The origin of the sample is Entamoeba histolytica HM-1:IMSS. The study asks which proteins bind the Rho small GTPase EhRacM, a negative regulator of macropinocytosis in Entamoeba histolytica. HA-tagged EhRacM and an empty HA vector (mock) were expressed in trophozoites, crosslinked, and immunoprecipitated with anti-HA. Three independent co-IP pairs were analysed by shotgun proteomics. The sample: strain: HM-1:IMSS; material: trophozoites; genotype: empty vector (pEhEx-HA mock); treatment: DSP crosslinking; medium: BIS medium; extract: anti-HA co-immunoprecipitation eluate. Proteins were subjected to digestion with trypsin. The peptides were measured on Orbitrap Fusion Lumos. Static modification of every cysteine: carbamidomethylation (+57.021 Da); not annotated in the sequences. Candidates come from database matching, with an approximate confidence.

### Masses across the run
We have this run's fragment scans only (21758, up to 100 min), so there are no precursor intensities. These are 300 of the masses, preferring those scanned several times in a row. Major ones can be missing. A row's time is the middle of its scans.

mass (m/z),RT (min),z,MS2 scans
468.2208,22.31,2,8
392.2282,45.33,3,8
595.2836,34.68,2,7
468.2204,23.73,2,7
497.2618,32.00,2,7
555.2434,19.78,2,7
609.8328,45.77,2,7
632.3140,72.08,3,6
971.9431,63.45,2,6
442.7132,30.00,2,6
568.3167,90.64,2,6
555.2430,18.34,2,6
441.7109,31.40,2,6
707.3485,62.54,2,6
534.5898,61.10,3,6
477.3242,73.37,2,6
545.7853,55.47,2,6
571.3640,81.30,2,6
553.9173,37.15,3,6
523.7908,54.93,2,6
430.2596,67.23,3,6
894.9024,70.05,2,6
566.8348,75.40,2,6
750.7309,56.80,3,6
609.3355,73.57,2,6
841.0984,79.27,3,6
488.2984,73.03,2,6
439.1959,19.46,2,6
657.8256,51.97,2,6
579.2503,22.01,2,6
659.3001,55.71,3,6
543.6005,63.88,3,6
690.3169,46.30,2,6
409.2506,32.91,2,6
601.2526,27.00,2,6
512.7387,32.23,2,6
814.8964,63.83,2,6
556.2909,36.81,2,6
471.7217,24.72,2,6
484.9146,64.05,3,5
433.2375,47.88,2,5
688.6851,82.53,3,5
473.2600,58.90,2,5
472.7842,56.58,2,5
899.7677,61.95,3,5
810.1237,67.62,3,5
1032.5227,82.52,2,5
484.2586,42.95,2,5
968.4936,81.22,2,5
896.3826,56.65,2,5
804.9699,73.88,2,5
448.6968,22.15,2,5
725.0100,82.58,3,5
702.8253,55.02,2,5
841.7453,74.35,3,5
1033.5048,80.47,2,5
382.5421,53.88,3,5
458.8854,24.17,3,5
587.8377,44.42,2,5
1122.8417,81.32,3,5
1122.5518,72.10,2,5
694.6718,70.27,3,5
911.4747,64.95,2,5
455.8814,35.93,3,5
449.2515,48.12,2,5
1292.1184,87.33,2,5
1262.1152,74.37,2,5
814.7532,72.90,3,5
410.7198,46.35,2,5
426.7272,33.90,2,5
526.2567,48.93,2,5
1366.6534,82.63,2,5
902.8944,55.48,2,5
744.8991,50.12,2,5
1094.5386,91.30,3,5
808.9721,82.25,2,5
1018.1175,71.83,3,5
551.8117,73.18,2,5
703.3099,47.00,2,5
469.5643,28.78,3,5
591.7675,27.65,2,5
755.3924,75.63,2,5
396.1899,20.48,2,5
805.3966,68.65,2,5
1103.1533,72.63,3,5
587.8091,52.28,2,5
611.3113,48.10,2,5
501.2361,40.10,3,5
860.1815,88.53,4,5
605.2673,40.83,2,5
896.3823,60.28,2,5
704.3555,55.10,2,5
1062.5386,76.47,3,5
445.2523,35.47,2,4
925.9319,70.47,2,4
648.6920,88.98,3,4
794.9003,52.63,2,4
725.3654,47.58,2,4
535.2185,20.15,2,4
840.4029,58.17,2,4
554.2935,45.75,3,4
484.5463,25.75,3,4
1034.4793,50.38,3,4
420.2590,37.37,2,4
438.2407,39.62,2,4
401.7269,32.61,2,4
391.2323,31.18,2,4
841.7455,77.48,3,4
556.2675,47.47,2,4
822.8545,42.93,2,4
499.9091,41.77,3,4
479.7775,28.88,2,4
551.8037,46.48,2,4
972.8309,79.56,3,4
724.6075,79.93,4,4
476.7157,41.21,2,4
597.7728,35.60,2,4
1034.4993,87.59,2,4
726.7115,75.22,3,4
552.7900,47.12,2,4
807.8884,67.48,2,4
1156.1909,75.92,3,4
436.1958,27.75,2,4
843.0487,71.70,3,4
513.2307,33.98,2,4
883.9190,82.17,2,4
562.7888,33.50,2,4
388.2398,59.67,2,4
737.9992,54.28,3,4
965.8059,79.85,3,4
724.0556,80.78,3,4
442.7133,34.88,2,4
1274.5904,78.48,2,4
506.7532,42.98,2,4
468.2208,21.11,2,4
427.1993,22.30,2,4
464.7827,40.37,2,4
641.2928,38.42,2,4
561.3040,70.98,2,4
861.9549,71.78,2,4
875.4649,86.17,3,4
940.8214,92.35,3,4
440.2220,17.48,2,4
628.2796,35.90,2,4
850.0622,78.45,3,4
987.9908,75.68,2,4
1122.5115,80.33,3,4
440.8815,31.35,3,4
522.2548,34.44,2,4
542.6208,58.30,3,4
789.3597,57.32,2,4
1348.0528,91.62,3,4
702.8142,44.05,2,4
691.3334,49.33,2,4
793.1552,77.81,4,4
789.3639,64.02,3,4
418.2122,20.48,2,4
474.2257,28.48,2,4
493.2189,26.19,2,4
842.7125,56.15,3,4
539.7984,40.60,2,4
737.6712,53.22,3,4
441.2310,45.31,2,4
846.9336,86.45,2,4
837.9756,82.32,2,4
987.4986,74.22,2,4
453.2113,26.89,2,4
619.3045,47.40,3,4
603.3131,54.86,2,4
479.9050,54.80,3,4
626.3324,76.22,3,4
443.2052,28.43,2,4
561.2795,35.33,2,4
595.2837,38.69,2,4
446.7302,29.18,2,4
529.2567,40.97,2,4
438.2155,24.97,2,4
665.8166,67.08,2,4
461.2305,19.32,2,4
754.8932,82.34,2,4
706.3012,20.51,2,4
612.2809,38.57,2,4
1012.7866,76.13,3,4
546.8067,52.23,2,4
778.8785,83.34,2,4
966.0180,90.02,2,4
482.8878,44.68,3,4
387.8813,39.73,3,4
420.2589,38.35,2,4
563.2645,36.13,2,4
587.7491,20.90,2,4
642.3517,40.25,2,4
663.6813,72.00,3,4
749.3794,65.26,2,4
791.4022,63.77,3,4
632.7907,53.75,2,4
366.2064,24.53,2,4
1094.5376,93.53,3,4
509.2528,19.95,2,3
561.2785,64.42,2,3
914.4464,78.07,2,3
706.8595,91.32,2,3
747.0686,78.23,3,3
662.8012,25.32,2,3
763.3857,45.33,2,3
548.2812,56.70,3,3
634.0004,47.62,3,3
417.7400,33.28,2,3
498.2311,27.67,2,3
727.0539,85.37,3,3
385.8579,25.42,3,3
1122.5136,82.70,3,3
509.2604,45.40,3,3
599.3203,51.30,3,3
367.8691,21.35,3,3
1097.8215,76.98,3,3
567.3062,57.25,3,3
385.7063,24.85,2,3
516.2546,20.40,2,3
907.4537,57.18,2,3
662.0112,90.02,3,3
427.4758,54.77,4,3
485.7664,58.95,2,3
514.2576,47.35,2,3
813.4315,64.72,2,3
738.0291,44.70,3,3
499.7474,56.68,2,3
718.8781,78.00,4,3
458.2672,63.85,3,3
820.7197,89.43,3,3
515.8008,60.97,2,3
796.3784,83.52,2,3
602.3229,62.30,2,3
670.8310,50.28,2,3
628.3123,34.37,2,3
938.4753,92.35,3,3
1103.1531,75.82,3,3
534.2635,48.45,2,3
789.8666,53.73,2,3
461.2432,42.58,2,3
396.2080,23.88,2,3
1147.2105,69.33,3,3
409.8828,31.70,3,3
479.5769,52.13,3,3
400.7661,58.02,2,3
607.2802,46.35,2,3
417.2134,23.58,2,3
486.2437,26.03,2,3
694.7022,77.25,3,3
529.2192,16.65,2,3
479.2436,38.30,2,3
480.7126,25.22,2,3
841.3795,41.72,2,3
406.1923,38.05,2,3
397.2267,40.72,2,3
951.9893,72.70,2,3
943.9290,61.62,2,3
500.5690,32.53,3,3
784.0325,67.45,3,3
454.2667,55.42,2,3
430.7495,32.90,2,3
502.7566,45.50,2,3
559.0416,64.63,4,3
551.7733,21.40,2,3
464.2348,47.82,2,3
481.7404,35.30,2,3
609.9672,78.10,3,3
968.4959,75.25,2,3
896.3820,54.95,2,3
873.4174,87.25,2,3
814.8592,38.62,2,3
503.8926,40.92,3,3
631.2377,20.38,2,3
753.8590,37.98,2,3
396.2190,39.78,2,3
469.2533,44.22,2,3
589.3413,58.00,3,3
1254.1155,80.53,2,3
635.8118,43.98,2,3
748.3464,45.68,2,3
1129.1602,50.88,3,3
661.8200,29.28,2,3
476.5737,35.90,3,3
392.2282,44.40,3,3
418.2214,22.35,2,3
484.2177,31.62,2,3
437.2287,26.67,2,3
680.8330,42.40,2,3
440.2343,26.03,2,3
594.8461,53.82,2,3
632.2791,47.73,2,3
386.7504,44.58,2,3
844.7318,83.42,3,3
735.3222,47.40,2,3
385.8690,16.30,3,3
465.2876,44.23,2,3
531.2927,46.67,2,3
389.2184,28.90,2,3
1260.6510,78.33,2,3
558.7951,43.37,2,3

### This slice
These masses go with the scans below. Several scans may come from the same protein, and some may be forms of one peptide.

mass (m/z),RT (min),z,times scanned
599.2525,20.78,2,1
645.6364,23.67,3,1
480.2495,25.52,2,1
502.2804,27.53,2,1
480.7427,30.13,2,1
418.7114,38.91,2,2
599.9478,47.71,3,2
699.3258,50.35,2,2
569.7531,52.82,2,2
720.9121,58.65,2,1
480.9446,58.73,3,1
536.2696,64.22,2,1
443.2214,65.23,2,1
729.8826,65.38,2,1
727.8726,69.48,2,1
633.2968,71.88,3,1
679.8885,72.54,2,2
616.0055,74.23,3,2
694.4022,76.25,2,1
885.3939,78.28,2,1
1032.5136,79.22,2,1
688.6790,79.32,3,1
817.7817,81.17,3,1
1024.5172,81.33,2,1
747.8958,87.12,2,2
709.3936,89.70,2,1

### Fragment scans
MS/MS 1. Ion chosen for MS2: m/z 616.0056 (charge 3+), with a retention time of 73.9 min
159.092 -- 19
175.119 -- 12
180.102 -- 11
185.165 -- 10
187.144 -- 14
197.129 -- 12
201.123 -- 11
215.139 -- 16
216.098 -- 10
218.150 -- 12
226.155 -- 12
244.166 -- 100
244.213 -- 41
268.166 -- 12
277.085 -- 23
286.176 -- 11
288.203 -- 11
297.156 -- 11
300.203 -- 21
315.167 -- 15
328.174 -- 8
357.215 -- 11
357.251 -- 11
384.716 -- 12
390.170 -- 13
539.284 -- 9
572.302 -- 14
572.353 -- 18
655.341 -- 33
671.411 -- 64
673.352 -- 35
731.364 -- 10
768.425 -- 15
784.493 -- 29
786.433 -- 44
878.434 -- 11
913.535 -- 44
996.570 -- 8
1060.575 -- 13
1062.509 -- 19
Proposed peptide: KNETVTLM[+15.9949]EIVNTLPK (confident)
Assigned peaks: 187.144 (TL-CO internal) | 197.129 (TL-H2O internal) | 201.123 (TV internal) | 215.139 (TL internal) | 216.098 (NT internal) | 226.155 (y2-H2O) | 244.166 (y2) | 277.085 (M[+15.9949]E internal) | 297.156 (VNT-H2O internal) | 315.167 (VNT internal) | 328.174 (b6-H2O^2) | 357.251 (y3) | 384.716 (b7-H2O^2) | 390.170 (LM[+15.9949]E internal) | 572.302 (b5) | 655.341 (b6-H2O) | 671.411 (y6) | 673.352 (b6) | 768.425 (b7-H2O) | 784.493 (y7) | 786.433 (b7) | 913.535 (y8) | 996.570 (y9-CH4SO) | 1060.575 (y9) | 1062.509 (b9)

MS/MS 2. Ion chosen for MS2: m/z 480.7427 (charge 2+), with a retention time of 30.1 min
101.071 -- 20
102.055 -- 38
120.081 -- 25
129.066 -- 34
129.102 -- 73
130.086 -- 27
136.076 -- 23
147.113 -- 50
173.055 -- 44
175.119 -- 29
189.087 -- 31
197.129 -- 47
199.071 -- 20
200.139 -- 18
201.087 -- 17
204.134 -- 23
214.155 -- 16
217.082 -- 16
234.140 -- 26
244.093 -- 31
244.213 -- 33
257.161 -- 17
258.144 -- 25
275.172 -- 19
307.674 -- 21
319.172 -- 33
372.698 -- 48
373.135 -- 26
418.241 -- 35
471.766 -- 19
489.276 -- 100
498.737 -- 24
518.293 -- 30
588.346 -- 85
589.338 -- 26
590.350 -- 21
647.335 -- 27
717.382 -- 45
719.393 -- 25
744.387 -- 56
Proposed peptide: N[+0.9840]GAEVAVGSR (confident)
Assigned peaks: 102.055 (immonium E) | 173.055 (b2) | 175.119 (y1) | 244.093 (b3) | 319.172 (y3) | 373.135 (b4) | 418.241 (y4) | 489.276 (y5) | 588.346 (y6) | 717.382 (y7)

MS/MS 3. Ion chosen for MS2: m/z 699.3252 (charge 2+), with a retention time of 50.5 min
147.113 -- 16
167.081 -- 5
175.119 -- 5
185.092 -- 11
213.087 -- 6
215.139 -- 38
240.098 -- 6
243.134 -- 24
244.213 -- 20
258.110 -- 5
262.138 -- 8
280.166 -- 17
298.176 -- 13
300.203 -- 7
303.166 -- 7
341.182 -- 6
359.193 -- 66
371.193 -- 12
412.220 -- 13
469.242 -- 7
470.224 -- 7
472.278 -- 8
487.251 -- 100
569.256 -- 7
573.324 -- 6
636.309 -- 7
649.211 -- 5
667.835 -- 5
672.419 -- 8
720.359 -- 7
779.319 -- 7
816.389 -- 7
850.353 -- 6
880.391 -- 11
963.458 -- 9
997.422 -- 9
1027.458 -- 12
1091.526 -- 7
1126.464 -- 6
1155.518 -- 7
Proposed peptide: IEQFCM[+15.9949]TLPDK (confident)
Assigned peaks: 147.113 (y1) | 185.092 (PD-CO internal) | 213.087 (PD internal) | 215.139 (a2) | 240.098 (EQ-H2O internal) | 243.134 (b2) | 258.110 (EQ internal) | 262.138 (y2) | 341.182 (y3-H2O) | 359.193 (y3) | 371.193 (b3) | 472.278 (y4) | 569.256 (y9-H2O^2) | 573.324 (y5) | 720.359 (y6) | 816.389 (y7-CH4SO) | 880.391 (y7) | 963.458 (y8-CH4SO) | 1027.458 (y8) | 1091.526 (y9-CH4SO) | 1155.518 (y9)

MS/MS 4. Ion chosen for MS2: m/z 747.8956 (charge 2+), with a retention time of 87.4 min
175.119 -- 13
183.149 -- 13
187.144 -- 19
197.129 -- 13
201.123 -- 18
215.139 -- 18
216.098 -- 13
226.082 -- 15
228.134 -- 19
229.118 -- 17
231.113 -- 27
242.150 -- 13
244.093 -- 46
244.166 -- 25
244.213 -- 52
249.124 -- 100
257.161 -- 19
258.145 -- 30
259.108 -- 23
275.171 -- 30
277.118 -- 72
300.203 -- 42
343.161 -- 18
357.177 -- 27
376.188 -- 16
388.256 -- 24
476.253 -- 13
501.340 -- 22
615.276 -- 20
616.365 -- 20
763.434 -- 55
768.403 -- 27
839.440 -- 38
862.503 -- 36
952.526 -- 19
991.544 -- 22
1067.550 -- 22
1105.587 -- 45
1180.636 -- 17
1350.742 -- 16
Proposed peptide: EFINEVFDLIQK (confident)
Assigned peaks: 201.123 (EV-CO internal) | 216.098 (NE-CO internal) | 226.082 (NE-H2O internal) | 228.134 (IN internal) | 229.118 (EV internal) | 242.150 (IQ internal) | 244.093 (NE internal) | 249.124 (a2) | 257.161 (y2-H2O) | 258.145 (y2-NH3) | 259.108 (b2-H2O) | 275.171 (y2) | 277.118 (b2) | 343.161 (NEV internal) | 357.177 (INE internal) | 376.188 (EVF internal) | 388.256 (y3) | 501.340 (y4) | 615.276 (b5-H2O) | 616.365 (y5) | 763.434 (y6) | 862.503 (y7) | 991.544 (y8) | 1105.587 (y9)

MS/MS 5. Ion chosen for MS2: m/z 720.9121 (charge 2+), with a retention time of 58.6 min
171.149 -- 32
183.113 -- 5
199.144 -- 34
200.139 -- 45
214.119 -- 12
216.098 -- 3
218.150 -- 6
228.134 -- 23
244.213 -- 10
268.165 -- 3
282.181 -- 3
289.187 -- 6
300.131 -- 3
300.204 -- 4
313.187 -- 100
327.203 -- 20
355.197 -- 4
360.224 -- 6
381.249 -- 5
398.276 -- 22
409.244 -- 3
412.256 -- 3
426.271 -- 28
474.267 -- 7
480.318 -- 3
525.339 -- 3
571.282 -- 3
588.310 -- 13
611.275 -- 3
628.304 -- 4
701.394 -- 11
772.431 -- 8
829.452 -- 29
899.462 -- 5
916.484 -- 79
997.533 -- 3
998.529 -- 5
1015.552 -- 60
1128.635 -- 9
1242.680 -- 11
Proposed peptide: VVNIVSGALNNAAAK (confident)
Assigned peaks: 171.149 (a2) | 199.144 (b2) | 200.139 (y2-H2O) | 214.119 (VN internal) | 216.098 (SGA internal) | 218.150 (y2) | 228.134 (NI internal) | 289.187 (y3) | 300.131 (NNA internal) | 313.187 (b3) | 327.203 (VNI internal) | 360.224 (y4) | 398.276 (a4) | 409.244 (b4-NH3) | 426.271 (b4) | 474.267 (y5) | 525.339 (b5) | 571.282 (y6-NH3) | 588.310 (y6) | 701.394 (y7) | 772.431 (y8) | 829.452 (y9) | 899.462 (y10-NH3) | 916.484 (y10) | 998.529 (y11-NH3) | 1015.552 (y11) | 1128.635 (y12) | 1242.680 (y13)

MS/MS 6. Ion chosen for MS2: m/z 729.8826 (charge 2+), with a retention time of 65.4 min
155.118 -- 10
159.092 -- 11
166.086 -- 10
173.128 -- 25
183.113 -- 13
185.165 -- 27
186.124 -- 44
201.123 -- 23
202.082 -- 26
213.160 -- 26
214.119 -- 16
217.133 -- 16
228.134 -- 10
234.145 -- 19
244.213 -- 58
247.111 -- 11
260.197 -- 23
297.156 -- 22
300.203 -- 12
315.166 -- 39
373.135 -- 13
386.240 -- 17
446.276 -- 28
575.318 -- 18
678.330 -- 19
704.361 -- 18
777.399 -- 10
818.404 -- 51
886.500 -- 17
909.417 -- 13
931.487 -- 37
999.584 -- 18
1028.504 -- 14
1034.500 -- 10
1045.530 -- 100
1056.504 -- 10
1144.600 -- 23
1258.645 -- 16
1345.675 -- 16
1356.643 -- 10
Proposed peptide: LSNVNLNEEWLK (confident)
Assigned peaks: 159.092 (immonium W) | 173.128 (a2) | 183.113 (b2-H2O) | 186.124 (NV-CO internal) | 201.123 (b2) | 202.082 (SN internal) | 214.119 (NV internal) | 228.134 (NL internal) | 260.197 (y2) | 297.156 (b3-H2O) | 315.166 (b3) | 373.135 (NEE internal) | 446.276 (y3) | 575.318 (y4) | 704.361 (y5) | 818.404 (y6) | 931.487 (y7) | 1028.504 (y8-NH3) | 1045.530 (y8) | 1144.600 (y9) | 1258.645 (y10) | 1345.675 (y11)

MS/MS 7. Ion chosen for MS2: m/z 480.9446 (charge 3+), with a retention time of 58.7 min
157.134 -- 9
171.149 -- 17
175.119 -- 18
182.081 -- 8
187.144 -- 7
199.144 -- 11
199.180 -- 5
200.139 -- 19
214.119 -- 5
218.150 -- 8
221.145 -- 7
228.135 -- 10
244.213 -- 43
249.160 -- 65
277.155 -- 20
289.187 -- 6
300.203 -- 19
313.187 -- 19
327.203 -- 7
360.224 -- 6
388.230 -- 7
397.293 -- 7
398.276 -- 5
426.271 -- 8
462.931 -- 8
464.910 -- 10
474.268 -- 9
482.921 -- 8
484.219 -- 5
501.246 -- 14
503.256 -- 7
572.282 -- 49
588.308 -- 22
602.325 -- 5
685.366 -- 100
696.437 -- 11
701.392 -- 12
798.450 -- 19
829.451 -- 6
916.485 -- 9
Same neutral mass as scan 5, in a different charge state and at about the same time. The peaks in common include scan 5's y2, y3, y4, y5, y6, y7, y9 and y10.
Proposed peptide: VVNIVSGALNNAAAK (confident)
Assigned peaks: 171.149 (a2) | 199.144 (b2) | 200.139 (y2-H2O) | 214.119 (AAA internal) | 218.150 (y2) | 289.187 (y3) | 313.187 (b3) | 327.203 (VNI internal) | 360.224 (y4) | 398.276 (a4) | 426.271 (b4) | 474.268 (y5) | 588.308 (y6) | 701.392 (y7) | 829.451 (y9) | 916.485 (y10)

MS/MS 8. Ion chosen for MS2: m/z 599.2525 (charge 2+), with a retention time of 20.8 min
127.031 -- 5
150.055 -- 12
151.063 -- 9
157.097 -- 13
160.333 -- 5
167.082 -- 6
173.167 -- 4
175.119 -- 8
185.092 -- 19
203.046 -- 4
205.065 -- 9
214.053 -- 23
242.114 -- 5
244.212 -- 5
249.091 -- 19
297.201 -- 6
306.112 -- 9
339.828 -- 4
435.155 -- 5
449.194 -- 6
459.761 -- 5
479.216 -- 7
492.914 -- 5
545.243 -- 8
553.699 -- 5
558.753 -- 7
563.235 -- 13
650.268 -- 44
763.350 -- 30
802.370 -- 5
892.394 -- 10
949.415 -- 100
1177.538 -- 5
Proposed peptide: TM[+15.9949]GELSNNCR (confident)
Assigned peaks: 175.119 (y1) | 185.092 (b2-CH4SO) | 205.065 (M[+15.9949]G internal) | 242.114 (b3-CH4SO) | 249.091 (b2) | 306.112 (b3) | 435.155 (b4) | 449.194 (y3) | 563.235 (y4) | 650.268 (y5) | 763.350 (y6) | 892.394 (y7) | 949.415 (y8)

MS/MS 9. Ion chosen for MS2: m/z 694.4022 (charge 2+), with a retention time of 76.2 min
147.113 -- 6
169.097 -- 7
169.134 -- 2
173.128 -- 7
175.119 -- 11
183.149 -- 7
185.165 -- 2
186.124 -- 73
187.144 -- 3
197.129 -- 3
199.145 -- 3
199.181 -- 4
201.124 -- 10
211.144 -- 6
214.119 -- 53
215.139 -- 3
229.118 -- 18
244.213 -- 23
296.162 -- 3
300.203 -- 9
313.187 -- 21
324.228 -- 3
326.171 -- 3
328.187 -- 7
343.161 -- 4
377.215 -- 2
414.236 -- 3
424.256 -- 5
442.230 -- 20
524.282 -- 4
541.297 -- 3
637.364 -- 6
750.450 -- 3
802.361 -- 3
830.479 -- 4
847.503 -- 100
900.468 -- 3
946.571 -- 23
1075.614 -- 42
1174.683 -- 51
Proposed peptide: NVVEVPIIFTTR (confident)
Assigned peaks: 169.134 (VP-CO internal) | 175.119 (y1) | 183.149 (PI-CO internal) | 186.124 (a2) | 197.129 (VP internal) | 199.145 (VV internal) | 201.124 (VE-CO internal) | 211.144 (PI internal) | 214.119 (b2) | 229.118 (VE internal) | 296.162 (b3-NH3) | 313.187 (b3) | 324.228 (PII internal) | 326.171 (EVP internal) | 328.187 (VVE internal) | 377.215 (y3) | 414.236 (a4) | 424.256 (y7^2) | 442.230 (b4) | 524.282 (y4) | 541.297 (b5) | 637.364 (y5) | 750.450 (y6) | 830.479 (y7-NH3) | 847.503 (y7) | 946.571 (y8) | 1075.614 (y9) | 1174.683 (y10)

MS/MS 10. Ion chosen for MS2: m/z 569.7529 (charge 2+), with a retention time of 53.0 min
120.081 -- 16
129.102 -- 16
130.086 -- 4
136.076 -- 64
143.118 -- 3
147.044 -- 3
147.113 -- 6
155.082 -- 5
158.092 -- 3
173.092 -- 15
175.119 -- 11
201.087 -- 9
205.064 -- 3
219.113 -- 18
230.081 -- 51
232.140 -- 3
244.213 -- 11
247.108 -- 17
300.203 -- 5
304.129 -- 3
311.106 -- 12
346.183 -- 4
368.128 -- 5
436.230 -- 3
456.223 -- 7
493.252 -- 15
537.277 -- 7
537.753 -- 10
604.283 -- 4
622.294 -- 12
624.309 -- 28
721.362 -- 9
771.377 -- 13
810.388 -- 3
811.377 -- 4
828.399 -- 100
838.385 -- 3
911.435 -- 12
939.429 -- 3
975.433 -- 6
Proposed peptide: YM[+15.9949]GFSTNFR (confident)
Assigned peaks: 120.081 (immonium F) | 136.076 (immonium Y) | 158.092 (y1-NH3) | 175.119 (y1) | 205.064 (M[+15.9949]G internal) | 247.108 (b2-CH4SO) | 304.129 (b3-CH4SO) | 311.106 (b2) | 368.128 (b3) | 436.230 (y3) | 537.277 (y4) | 537.753 (parent-CH4SO^2) | 624.309 (y5) | 771.377 (y6) | 810.388 (y7-H2O) | 811.377 (y7-NH3) | 828.399 (y7) | 911.435 (y8-CH4SO) | 975.433 (y8)

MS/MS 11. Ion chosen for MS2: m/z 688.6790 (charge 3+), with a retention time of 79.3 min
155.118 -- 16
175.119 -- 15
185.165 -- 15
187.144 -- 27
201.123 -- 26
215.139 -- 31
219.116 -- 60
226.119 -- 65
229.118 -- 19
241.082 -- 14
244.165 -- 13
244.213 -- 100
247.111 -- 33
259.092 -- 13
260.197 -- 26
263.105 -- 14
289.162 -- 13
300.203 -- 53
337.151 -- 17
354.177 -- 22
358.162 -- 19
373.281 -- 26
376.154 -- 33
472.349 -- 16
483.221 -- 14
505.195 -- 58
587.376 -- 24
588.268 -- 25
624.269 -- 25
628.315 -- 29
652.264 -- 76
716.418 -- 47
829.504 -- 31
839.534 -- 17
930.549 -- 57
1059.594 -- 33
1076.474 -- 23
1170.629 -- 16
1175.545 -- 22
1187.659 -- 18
Proposed peptide: M[+15.9949]VEEFPQQETLEDVLLK (confident)
Assigned peaks: 187.144 (y3^2) | 201.123 (VE-CO internal) | 215.139 (TL internal) | 219.116 (a2) | 226.119 (PQ internal) | 229.118 (VE internal) | 241.082 (EE-H2O internal) | 247.111 (b2) | 259.092 (EE internal) | 260.197 (y2) | 354.177 (PQQ internal) | 358.162 (VEE internal) | 373.281 (y3) | 376.154 (b3) | 472.349 (y4) | 483.221 (PQQE internal) | 505.195 (b4) | 587.376 (y5) | 588.268 (b5-CH4SO) | 624.269 (a5) | 652.264 (b5) | 716.418 (y6) | 829.504 (y7) | 930.549 (y8) | 1059.594 (y9) | 1170.629 (y10-NH3) | 1187.659 (y10)

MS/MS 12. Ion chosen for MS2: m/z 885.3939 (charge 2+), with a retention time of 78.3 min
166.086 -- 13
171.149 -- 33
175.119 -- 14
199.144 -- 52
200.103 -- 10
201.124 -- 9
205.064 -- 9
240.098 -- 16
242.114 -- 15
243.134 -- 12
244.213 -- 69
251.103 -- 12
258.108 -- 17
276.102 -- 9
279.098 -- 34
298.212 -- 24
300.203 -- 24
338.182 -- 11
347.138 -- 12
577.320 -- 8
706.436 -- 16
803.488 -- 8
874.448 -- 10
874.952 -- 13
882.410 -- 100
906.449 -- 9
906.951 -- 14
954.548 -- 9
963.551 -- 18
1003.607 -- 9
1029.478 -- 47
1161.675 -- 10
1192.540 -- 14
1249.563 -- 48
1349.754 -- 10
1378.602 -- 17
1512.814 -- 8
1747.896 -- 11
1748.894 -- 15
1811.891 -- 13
Proposed peptide: YDLEGYFPGFNEYR (confident)
Assigned peaks: 175.119 (y1) | 251.103 (a2) | 279.098 (b2) | 338.182 (y2) | 882.410 (y7) | 1029.478 (y8) | 1192.540 (y9) | 1249.563 (y10) | 1378.602 (y11)

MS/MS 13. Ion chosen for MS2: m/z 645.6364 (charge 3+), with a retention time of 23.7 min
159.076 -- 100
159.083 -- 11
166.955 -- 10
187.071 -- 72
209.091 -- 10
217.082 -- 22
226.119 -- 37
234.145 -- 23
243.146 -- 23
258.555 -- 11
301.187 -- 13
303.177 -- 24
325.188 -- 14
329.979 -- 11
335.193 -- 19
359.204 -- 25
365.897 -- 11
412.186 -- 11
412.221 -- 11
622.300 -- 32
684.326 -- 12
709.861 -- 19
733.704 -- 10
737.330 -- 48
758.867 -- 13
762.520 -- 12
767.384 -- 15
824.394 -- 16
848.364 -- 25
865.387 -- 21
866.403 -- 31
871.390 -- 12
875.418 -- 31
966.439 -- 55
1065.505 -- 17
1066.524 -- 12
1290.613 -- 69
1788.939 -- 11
Proposed peptide: GETDNKPQVTQDSEATSK (confident)
Assigned peaks: 159.076 (a2) | 187.071 (b2) | 217.082 (TD internal) | 226.119 (PQ internal) | 234.145 (y2) | 243.146 (NK internal) | 325.188 (PQV internal) | 335.193 (y3) | 622.300 (y6) | 709.861 (y13^2) | 737.330 (y7) | 824.394 (y15^2) | 848.364 (y8-NH3) | 865.387 (y8) | 866.403 (y16-NH3^2) | 966.439 (y9) | 1065.505 (y10) | 1290.613 (y12)

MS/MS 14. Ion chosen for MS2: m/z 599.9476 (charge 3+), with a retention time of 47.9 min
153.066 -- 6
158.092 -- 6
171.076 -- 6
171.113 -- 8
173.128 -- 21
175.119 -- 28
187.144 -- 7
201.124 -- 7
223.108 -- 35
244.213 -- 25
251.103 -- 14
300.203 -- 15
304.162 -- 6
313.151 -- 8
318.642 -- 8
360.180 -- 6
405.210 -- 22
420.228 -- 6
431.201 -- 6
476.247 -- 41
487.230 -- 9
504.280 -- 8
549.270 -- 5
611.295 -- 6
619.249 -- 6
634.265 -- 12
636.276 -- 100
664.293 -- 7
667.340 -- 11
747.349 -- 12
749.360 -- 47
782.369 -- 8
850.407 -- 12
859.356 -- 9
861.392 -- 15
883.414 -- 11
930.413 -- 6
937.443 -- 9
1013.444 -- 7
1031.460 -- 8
Proposed peptide: SYVHM[+15.9949]LNSTLCATER (confident)
Assigned peaks: 158.092 (y1-NH3) | 175.119 (y1) | 223.108 (a2) | 251.103 (b2) | 304.162 (y2) | 318.642 (y5^2) | 405.210 (y3) | 431.201 (b7^2) | 476.247 (y4) | 487.230 (b4) | 619.249 (y5-NH3) | 634.265 (b5) | 636.276 (y5) | 747.349 (b6) | 749.360 (y6) | 850.407 (y7) | 861.392 (b7) | 930.413 (b8-H2O) | 937.443 (y8) | 1031.460 (b9-H2O)
Looks chimeric with: SLDKETLQTDYVETR [z=3] - 201.124 (b2) | 504.280 (y4) | 667.340 (y5) | 782.369 (y6) | 883.414 (y7)

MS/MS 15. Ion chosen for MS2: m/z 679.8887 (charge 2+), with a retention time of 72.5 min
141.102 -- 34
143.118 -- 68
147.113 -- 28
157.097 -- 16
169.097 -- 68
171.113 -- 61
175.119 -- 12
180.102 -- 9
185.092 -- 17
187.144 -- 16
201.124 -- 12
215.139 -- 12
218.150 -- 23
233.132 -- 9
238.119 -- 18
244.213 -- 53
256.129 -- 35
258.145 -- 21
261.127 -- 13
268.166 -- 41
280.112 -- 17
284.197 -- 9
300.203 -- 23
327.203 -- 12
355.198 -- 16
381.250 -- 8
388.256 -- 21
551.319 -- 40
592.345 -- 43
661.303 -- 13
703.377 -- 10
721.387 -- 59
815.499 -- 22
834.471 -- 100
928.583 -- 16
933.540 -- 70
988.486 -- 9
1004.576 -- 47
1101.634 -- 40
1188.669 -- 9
Proposed peptide: GLSPAVIEGFGIAK (confident)
Assigned peaks: 141.102 (PA-CO internal) | 143.118 (a2) | 147.113 (y1) | 157.097 (SP-CO internal) | 169.097 (PA internal) | 171.113 (b2) | 185.092 (SP internal) | 201.124 (y2-NH3) | 218.150 (y2) | 238.119 (SPA-H2O internal) | 256.129 (SPA internal) | 258.145 (b3) | 268.166 (PAV internal) | 284.197 (AVI internal) | 327.203 (a4) | 355.198 (b4) | 381.250 (PAVI internal) | 388.256 (y4) | 551.319 (y11^2) | 592.345 (y6) | 703.377 (y7-H2O) | 721.387 (y7) | 834.471 (y8) | 933.540 (y9) | 1004.576 (y10) | 1101.634 (y11) | 1188.669 (y12)

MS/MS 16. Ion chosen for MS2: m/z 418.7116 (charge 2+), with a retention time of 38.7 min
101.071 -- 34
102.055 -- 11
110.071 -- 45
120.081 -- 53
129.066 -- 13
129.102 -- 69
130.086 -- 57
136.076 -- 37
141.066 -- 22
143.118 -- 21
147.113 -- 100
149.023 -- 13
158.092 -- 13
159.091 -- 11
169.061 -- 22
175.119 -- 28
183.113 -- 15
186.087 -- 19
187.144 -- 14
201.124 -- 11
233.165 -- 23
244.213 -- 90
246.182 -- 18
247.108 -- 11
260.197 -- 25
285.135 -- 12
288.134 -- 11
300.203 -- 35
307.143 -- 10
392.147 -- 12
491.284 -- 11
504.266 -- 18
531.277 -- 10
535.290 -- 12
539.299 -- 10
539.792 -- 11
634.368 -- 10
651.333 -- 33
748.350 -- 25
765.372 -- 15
Proposed peptide: ANFDEIK (confident)
Assigned peaks: 102.055 (immonium E) | 120.081 (immonium F) | 129.102 (y1-H2O) | 130.086 (y1-NH3) | 147.113 (y1) | 158.092 (a2) | 169.061 (b2-NH3) | 186.087 (b2) | 260.197 (y2) | 392.147 (FDE internal) | 504.266 (y4) | 651.333 (y5) | 748.350 (y6-NH3) | 765.372 (y6)

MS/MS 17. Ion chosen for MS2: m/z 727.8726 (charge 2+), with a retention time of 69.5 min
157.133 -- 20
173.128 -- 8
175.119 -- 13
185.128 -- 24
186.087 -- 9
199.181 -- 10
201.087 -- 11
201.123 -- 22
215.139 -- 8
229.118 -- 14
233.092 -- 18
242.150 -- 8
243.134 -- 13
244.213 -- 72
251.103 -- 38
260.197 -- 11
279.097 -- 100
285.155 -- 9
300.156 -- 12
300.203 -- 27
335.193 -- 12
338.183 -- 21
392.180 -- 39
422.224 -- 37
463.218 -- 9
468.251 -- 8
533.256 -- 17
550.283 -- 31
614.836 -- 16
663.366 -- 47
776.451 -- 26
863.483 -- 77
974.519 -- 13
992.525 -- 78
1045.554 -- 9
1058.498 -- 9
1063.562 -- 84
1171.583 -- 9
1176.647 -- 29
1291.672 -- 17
Proposed peptide: YDLAESLLQSSTK (confident)
Assigned peaks: 157.133 (LA-CO internal) | 173.128 (SL-CO internal) | 185.128 (LA internal) | 201.087 (AE internal) | 201.123 (SL internal) | 229.118 (DL internal) | 242.150 (LQ internal) | 251.103 (a2) | 279.097 (b2) | 300.156 (DLA internal) | 335.193 (y3) | 392.180 (b3) | 422.224 (y4) | 463.218 (b4) | 533.256 (y5-NH3) | 550.283 (y5) | 663.366 (y6) | 776.451 (y7) | 863.483 (y8) | 974.519 (y9-H2O) | 992.525 (y9) | 1045.554 (y10-H2O) | 1063.562 (y10) | 1176.647 (y11) | 1291.672 (y12)

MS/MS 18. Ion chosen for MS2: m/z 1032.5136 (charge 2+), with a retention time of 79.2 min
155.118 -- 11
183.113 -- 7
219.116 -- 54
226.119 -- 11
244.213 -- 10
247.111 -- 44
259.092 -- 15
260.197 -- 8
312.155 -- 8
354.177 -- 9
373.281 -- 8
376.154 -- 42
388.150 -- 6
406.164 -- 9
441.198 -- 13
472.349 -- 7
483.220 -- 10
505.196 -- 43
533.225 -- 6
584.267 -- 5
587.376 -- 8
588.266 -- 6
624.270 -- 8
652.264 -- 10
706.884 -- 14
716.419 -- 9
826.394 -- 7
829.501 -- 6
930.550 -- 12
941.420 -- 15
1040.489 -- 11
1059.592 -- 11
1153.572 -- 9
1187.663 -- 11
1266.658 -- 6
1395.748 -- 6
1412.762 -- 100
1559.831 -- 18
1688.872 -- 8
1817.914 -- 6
Same neutral mass as scan 11, at another charge and at about the same time. Recurring here: scan 11's y2, y3, y4, y5, y6, y7, y8 and y9.
Proposed peptide: M[+15.9949]VEEFPQQETLEDVLLK (confident)
Assigned peaks: 183.113 (b2-CH4SO) | 219.116 (a2) | 226.119 (PQ internal) | 247.111 (b2) | 259.092 (EE internal) | 260.197 (y2) | 312.155 (b3-CH4SO) | 354.177 (PQQ internal) | 373.281 (y3) | 376.154 (b3) | 388.150 (EEF-H2O internal) | 406.164 (EEF internal) | 441.198 (b4-CH4SO) | 472.349 (y4) | 483.220 (PQQE internal) | 505.196 (b4) | 584.267 (PQQET internal) | 587.376 (y5) | 588.266 (b5-CH4SO) | 624.270 (a5) | 652.264 (b5) | 706.884 (y12^2) | 716.419 (y6) | 829.501 (y7) | 930.550 (y8) | 1059.592 (y9) | 1395.748 (y12-NH3) | 1412.762 (y12) | 1559.831 (y13) | 1688.872 (y14) | 1817.914 (y15)

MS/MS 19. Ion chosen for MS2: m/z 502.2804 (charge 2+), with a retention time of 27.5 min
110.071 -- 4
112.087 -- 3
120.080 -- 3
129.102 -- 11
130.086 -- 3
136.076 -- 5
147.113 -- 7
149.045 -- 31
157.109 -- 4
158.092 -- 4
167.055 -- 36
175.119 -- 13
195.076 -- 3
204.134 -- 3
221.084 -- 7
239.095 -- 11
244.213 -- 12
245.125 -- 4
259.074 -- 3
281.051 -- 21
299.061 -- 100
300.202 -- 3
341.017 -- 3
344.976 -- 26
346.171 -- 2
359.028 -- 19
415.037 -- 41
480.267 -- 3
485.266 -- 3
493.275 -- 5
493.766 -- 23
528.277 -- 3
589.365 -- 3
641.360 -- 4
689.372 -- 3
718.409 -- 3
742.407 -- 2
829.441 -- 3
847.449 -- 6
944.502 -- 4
Proposed peptide: REEILTSR (confident)
Assigned peaks: 112.087 (immonium R-NH3) | 157.109 (y1-H2O) | 158.092 (y1-NH3) | 175.119 (y1) | 245.125 (y2-NH3) | 346.171 (y3-NH3) | 493.275 (parent-H2O^2) | 493.766 (parent-NH3^2) | 528.277 (b4) | 589.365 (y5) | 641.360 (b5) | 718.409 (y6) | 742.407 (b6) | 829.441 (b7) | 847.449 (y7)

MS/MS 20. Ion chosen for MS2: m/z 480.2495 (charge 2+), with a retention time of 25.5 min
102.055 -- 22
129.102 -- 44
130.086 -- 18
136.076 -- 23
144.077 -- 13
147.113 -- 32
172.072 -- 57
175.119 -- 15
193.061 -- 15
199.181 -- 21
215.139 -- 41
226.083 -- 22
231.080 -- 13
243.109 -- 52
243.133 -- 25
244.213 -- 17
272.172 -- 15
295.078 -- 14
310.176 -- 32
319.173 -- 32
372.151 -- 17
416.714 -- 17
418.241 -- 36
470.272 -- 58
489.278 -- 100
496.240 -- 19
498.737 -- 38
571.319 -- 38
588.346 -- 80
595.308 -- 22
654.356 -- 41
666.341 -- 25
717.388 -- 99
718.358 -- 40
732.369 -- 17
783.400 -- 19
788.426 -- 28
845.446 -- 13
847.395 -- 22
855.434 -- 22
Compared with scan 2, the neutral mass is about 0.99 Da lighter. Shared peaks include that scan's y1, y3, y4, y5, y6 and y7. Moved by the same mass: scan 2's b2 to 172.072, b3 to 243.109, b4 to 372.151.
Proposed peptide: NGAEVAVGSR (confident)
Assigned peaks: 102.055 (immonium E) | 144.077 (a2) | 172.072 (b2) | 175.119 (y1) | 226.083 (b3-NH3) | 243.109 (b3) | 319.173 (y3) | 372.151 (b4) | 418.241 (y4) | 489.278 (y5) | 571.319 (y6-NH3) | 588.346 (y6) | 717.388 (y7) | 788.426 (y8) | 845.446 (y9)

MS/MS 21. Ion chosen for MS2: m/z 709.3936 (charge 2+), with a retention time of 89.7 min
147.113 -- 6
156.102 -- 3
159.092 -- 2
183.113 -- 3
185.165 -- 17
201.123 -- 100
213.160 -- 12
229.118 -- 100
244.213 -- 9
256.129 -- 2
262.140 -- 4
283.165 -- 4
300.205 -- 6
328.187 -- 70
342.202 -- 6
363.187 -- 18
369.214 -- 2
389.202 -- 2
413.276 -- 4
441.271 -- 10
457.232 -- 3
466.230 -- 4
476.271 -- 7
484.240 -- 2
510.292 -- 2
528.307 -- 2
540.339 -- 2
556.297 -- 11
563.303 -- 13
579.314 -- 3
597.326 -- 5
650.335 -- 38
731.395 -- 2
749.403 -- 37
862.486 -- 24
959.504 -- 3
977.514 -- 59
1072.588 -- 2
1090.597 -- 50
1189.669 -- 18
Proposed peptide: DIVLDIVSSITDK (confident)
Assigned peaks: 147.113 (y1) | 185.165 (IV-CO internal) | 201.123 (a2) | 213.160 (IV internal) | 229.118 (b2) | 262.140 (y2) | 328.187 (b3) | 342.202 (LDI internal) | 363.187 (y3) | 389.202 (SSIT internal) | 413.276 (a4) | 441.271 (b4) | 476.271 (y4) | 556.297 (b5) | 563.303 (y5) | 650.335 (y6) | 731.395 (y7-H2O) | 749.403 (y7) | 862.486 (y8) | 959.504 (y9-H2O) | 977.514 (y9) | 1072.588 (y10-H2O) | 1090.597 (y10) | 1189.669 (y11)

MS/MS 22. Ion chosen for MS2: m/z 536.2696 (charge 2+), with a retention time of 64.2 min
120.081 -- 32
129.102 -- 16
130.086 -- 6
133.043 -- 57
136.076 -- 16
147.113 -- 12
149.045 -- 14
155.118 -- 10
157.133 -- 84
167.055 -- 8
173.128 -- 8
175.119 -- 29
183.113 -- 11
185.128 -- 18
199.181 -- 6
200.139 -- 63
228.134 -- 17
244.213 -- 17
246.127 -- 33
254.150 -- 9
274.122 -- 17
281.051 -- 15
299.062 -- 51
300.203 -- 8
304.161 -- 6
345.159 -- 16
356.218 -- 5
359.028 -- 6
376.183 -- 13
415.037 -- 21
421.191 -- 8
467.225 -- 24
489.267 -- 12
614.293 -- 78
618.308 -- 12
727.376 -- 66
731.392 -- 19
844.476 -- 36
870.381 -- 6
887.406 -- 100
Proposed peptide: ALCLFYER (confident)
Assigned peaks: 120.081 (immonium F) | 133.043 (immonium C(cam)) | 136.076 (immonium Y) | 157.133 (a2) | 175.119 (y1) | 185.128 (b2) | 246.127 (LC-CO internal) | 274.122 (LC internal) | 304.161 (y2) | 345.159 (b3) | 421.191 (CLF internal) | 467.225 (y3) | 614.293 (y4) | 727.376 (y5) | 870.381 (y6-NH3) | 887.406 (y6)
Looks chimeric with: NILLEIGGDK [z=2] - 147.113 (y1) | 228.134 (b2) | 376.183 (y4) | 489.267 (y5) | 618.308 (y6) | 731.392 (y7) | 844.476 (y8)

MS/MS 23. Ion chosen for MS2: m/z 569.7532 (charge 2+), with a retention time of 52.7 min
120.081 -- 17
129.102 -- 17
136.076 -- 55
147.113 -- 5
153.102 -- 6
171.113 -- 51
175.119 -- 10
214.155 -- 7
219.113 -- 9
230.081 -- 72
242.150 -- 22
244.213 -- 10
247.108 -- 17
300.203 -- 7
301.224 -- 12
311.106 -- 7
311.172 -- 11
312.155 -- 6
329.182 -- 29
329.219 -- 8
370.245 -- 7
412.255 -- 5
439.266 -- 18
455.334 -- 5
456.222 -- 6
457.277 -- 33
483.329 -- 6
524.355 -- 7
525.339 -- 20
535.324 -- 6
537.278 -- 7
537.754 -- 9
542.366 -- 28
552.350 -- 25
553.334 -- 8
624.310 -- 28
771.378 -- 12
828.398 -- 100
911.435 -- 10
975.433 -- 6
Same precursor as scan 10 and at about the same time. The peaks in common include that scan's b2, y1, y4, y5, y6, y7 and y8.
Proposed peptide: YM[+15.9949]GFSTNFR (confident)
Assigned peaks: 120.081 (immonium F) | 136.076 (immonium Y) | 175.119 (y1) | 247.108 (b2-CH4SO) | 311.106 (b2) | 537.278 (y4) | 537.754 (parent-CH4SO^2) | 624.310 (y5) | 771.378 (y6) | 828.398 (y7) | 911.435 (y8-CH4SO) | 975.433 (y8)

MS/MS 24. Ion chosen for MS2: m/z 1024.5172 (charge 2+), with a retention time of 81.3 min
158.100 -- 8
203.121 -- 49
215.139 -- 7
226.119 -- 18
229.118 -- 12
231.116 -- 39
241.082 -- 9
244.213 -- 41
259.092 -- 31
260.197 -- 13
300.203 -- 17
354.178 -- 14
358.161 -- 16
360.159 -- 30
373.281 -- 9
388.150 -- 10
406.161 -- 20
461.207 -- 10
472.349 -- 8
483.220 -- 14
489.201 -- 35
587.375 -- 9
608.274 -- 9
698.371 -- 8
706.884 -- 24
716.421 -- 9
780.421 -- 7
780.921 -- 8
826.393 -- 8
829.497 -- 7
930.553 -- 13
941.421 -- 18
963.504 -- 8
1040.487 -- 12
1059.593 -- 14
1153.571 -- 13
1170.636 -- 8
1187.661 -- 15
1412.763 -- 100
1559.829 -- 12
Compared with scan 18, this peptide measures about 15.99 Da lighter. Recurring here: that scan's y5, y6, y7, y8, y9, y12, y12^2 and y13. Moved by the same mass: scan 18's b2 to 231.116, b3 to 360.159, b4 to 489.201.
Proposed peptide: MVEEFPQQETLEDVLLK (confident)
Assigned peaks: 203.121 (a2) | 215.139 (TL internal) | 226.119 (PQ internal) | 229.118 (VE internal) | 231.116 (b2) | 241.082 (EE-H2O internal) | 259.092 (EE internal) | 260.197 (y2) | 354.178 (PQQ internal) | 358.161 (VEE internal) | 360.159 (b3) | 373.281 (y3) | 388.150 (EEF-H2O internal) | 406.161 (EEF internal) | 461.207 (a4) | 472.349 (y4) | 483.220 (PQQE internal) | 489.201 (b4) | 587.375 (y5) | 698.371 (y12-NH3^2) | 706.884 (y12^2) | 716.421 (y6) | 780.421 (y13^2) | 780.921 (y13^2 iso1) | 829.497 (y7) | 930.553 (y8) | 1059.593 (y9) | 1187.661 (y10) | 1412.763 (y12) | 1559.829 (y13)

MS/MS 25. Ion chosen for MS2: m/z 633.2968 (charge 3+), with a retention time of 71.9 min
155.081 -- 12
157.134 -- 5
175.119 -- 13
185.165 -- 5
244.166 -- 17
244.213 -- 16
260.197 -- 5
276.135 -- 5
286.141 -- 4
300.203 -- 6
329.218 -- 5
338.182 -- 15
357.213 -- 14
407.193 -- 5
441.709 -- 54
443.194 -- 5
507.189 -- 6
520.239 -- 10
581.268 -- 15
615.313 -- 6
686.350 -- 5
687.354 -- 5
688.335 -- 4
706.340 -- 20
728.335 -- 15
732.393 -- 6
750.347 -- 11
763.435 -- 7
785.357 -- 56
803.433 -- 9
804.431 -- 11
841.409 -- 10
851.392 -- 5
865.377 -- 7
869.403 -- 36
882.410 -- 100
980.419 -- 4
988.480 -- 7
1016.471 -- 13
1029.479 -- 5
Against scan 12, this peptide measures about 128.10 Da heavier. Recurring here: scan 12's y1, y2, y7 and y8. Moved by the same mass: that scan's b2 to 407.193 (b3 here).
Proposed peptide: KYDLEGYFPGFNEYR (confident)
Assigned peaks: 155.081 (PG internal) | 175.119 (y1) | 338.182 (y2) | 407.193 (b3) | 441.709 (y7^2) | 581.268 (y4) | 688.335 (b6-H2O) | 706.340 (b6) | 728.335 (y5) | 785.357 (y6) | 841.409 (a7) | 851.392 (b7-H2O) | 865.377 (y7-NH3) | 869.403 (b7) | 882.410 (y7) | 988.480 (a8) | 1016.471 (b8) | 1029.479 (y8)
Looks chimeric with: KDFELVAINDPFM[+15.9949]DPK [z=3] - 244.166 (y2) | 520.239 (b4) | 732.393 (b6) | 750.347 (y6) | 803.433 (b7)

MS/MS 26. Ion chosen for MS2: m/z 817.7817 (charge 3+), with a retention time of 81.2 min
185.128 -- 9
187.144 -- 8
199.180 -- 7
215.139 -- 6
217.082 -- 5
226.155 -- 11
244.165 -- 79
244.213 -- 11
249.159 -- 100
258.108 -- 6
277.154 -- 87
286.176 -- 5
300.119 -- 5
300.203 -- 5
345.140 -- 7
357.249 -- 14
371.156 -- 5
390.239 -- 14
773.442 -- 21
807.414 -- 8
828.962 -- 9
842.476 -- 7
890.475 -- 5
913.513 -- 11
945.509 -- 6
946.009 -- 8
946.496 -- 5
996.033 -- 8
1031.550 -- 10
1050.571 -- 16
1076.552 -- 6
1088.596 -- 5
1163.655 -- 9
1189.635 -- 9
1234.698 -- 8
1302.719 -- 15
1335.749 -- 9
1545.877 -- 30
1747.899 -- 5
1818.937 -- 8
Proposed peptide: YLIATSEQPLTALHAGEWILPK (confident)
Assigned peaks: 185.128 (IA internal) | 187.144 (LT-CO internal) | 215.139 (LT internal) | 217.082 (SE internal) | 226.155 (y2-H2O) | 244.165 (y2) | 249.159 (a2) | 258.108 (EQ internal) | 277.154 (b2) | 286.176 (IAT internal) | 345.140 (SEQ internal) | 357.249 (y3) | 390.239 (b3) | 773.442 (y14^2) | 828.962 (y15-NH3^2) | 842.476 (y7) | 913.513 (y8) | 945.509 (y17^2) | 946.009 (y17^2 iso1) | 996.033 (y18^2) | 1031.550 (y19^2) | 1050.571 (y9) | 1163.655 (y10) | 1234.698 (y11) | 1335.749 (y12) | 1545.877 (y14)

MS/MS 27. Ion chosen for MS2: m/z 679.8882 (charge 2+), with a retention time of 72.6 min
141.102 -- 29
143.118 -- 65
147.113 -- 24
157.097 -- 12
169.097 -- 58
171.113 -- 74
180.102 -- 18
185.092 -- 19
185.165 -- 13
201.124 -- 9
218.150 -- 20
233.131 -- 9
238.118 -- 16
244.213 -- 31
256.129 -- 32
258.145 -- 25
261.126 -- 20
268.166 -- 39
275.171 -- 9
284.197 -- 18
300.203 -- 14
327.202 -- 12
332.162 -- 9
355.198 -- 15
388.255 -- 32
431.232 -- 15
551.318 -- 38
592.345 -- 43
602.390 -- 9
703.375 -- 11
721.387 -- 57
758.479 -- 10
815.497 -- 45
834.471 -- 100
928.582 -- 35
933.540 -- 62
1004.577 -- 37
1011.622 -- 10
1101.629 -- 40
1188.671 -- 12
Same precursor as scan 15 and at about the same time. Recurring here: scan 15's y6, y7, y8, y9, y10, y11, y11^2 and y12.
Proposed peptide: GLSPAVIEGFGIAK (confident)
Assigned peaks: 141.102 (PA-CO internal) | 143.118 (a2) | 147.113 (y1) | 157.097 (SP-CO internal) | 169.097 (PA internal) | 171.113 (b2) | 185.092 (SP internal) | 201.124 (y2-NH3) | 218.150 (y2) | 238.118 (SPA-H2O internal) | 256.129 (SPA internal) | 258.145 (b3) | 268.166 (PAV internal) | 284.197 (AVI internal) | 327.202 (a4) | 355.198 (b4) | 388.255 (y4) | 551.318 (y11^2) | 592.345 (y6) | 703.375 (y7-H2O) | 721.387 (y7) | 834.471 (y8) | 933.540 (y9) | 1004.577 (y10) | 1101.629 (y11) | 1188.671 (y12)

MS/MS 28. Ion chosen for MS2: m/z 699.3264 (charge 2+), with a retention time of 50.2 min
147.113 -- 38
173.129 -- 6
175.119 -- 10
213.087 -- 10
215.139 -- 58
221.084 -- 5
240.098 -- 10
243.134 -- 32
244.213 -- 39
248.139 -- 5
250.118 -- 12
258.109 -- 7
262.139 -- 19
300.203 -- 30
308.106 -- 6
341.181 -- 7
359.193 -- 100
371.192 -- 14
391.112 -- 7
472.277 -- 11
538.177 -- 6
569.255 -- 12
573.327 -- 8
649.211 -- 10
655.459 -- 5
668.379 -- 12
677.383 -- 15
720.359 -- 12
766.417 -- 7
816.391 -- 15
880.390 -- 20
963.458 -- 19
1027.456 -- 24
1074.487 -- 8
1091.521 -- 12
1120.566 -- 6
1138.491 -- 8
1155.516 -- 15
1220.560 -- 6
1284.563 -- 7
Same precursor as scan 3 and at about the same time. Shared peaks include scan 3's y2, y3, y4, y5, y6, y7, y8 and y9.
Proposed peptide: IEQFCM[+15.9949]TLPDK (confident)
Assigned peaks: 147.113 (y1) | 213.087 (PD internal) | 215.139 (a2) | 240.098 (EQ-H2O internal) | 243.134 (b2) | 258.109 (EQ internal) | 262.139 (y2) | 308.106 (FC internal) | 341.181 (y3-H2O) | 359.193 (y3) | 371.192 (b3) | 472.277 (y4) | 569.255 (y9-H2O^2) | 573.327 (y5) | 720.359 (y6) | 816.391 (y7-CH4SO) | 880.390 (y7) | 963.458 (y8-CH4SO) | 1027.456 (y8) | 1091.521 (y9-CH4SO) | 1138.491 (y9-NH3) | 1155.516 (y9) | 1220.560 (y10-CH4SO) | 1284.563 (y10)

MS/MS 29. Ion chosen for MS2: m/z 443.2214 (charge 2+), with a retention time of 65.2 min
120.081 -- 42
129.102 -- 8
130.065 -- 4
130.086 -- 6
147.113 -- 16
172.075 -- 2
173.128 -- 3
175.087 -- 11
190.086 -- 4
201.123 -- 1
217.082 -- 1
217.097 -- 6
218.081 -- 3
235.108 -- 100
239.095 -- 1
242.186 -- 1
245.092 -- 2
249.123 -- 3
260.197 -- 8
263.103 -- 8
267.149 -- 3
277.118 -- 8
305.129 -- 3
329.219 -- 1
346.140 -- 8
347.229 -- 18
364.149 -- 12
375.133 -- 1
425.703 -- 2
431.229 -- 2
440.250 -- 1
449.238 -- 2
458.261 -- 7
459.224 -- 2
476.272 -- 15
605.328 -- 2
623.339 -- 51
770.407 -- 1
Proposed peptide: DFFESLK (confident)
Assigned peaks: 120.081 (immonium F) | 129.102 (y1-H2O) | 130.086 (y1-NH3) | 147.113 (y1) | 173.128 (SL-CO internal) | 201.123 (SL internal) | 217.082 (ES internal) | 235.108 (a2) | 242.186 (y2-H2O) | 245.092 (b2-H2O) | 249.123 (FE-CO internal) | 260.197 (y2) | 263.103 (b2) | 277.118 (FE internal) | 329.219 (y3-H2O) | 346.140 (FES-H2O internal) | 347.229 (y3) | 364.149 (FES internal) | 458.261 (y4-H2O) | 476.272 (y4) | 605.328 (y5-H2O) | 623.339 (y5) | 770.407 (y6)

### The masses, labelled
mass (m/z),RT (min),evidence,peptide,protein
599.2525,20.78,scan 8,TM[+15.9949]GELSNNCR,Uncharacterized protein (C4LSK9)
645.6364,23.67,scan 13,GETDNKPQVTQDSEATSK,Uncharacterized protein (C4LV89)
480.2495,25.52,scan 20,NGAEVAVGSR,Dolichol-phosphate mannosyltransferase subunit 1 (C4M6U0)
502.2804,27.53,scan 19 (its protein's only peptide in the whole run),REEILTSR,MPN domain-containing protein (C4M5W5) (rests on one peptide)
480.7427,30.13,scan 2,N[+0.9840]GAEVAVGSR,Dolichol-phosphate mannosyltransferase subunit 1 (C4M6U0)
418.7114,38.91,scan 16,ANFDEIK,Uncharacterized protein (C4LSK9)
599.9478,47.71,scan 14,SYVHM[+15.9949]LNSTLCATER,serine--tRNA ligase (C4LV24)
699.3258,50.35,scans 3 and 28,IEQFCM[+15.9949]TLPDK,serine--tRNA ligase (C4LV24)
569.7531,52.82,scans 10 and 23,YM[+15.9949]GFSTNFR,serine--tRNA ligase (C4LV24)
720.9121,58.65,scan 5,VVNIVSGALNNAAAK,serine--tRNA ligase (C4LV24)
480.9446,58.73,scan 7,VVNIVSGALNNAAAK,serine--tRNA ligase (C4LV24)
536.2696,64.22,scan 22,ALCLFYER,Uncharacterized protein (C4LV89)
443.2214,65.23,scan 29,DFFESLK,serine--tRNA ligase (C4LV24)
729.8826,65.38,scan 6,LSNVNLNEEWLK,Uncharacterized protein (C4LV89)
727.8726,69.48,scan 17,YDLAESLLQSSTK,Uncharacterized protein (C4LSK9)
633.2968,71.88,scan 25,KYDLEGYFPGFNEYR,serine--tRNA ligase (C4LV24)
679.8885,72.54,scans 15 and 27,GLSPAVIEGFGIAK,Dolichol-phosphate mannosyltransferase subunit 1 (C4M6U0)
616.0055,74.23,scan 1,KNETVTLM[+15.9949]EIVNTLPK,Uncharacterized protein (C4LV89)
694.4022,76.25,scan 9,NVVEVPIIFTTR,Dolichol-phosphate mannosyltransferase subunit 1 (C4M6U0)
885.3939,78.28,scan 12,YDLEGYFPGFNEYR,serine--tRNA ligase (C4LV24)
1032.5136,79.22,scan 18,M[+15.9949]VEEFPQQETLEDVLLK,Uncharacterized protein (C4LV89)
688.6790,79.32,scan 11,M[+15.9949]VEEFPQQETLEDVLLK,Uncharacterized protein (C4LV89)
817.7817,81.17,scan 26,YLIATSEQPLTALHAGEWILPK,serine--tRNA ligase (C4LV24)
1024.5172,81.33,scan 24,MVEEFPQQETLEDVLLK,Uncharacterized protein (C4LV89)
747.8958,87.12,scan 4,EFINEVFDLIQK,Uncharacterized protein (C4LSK9)
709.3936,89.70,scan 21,DIVLDIVSSITDK,Uncharacterized protein (C4LSK9)

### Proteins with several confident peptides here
- Scans 1, 6, 11, 13, 18, 22 and 24: 5 peptides of Uncharacterized protein (EHI_183160, C4LV89). These scans cover residues 2-19, 106-134, 145-152 and 195-210 of its 276 residues.
- Scans 2, 9, 15, 20 and 27: 3 peptides of Dolichol-phosphate mannosyltransferase subunit 1 (EHI_054260, C4M6U0). These scans cover residues 70-83, 110-119 and 189-200 of its 353 residues.
- Scans 3, 5, 7, 10, 12, 14, 23, 25, 26, 28 and 29: 8 peptides of serine--tRNA ligase (EHI_092640, C4LV24). These scans cover residues 237-258, 264-272, 294-304, 318-324, 329-358 and 388-402 of its 453 residues.
- Scans 4, 8, 16, 17 and 21: 5 peptides of Uncharacterized protein (EHI_151680, C4LSK9). These scans cover residues 65-74, 121-127, 192-204, 311-322 and 427-439 of its 687 residues.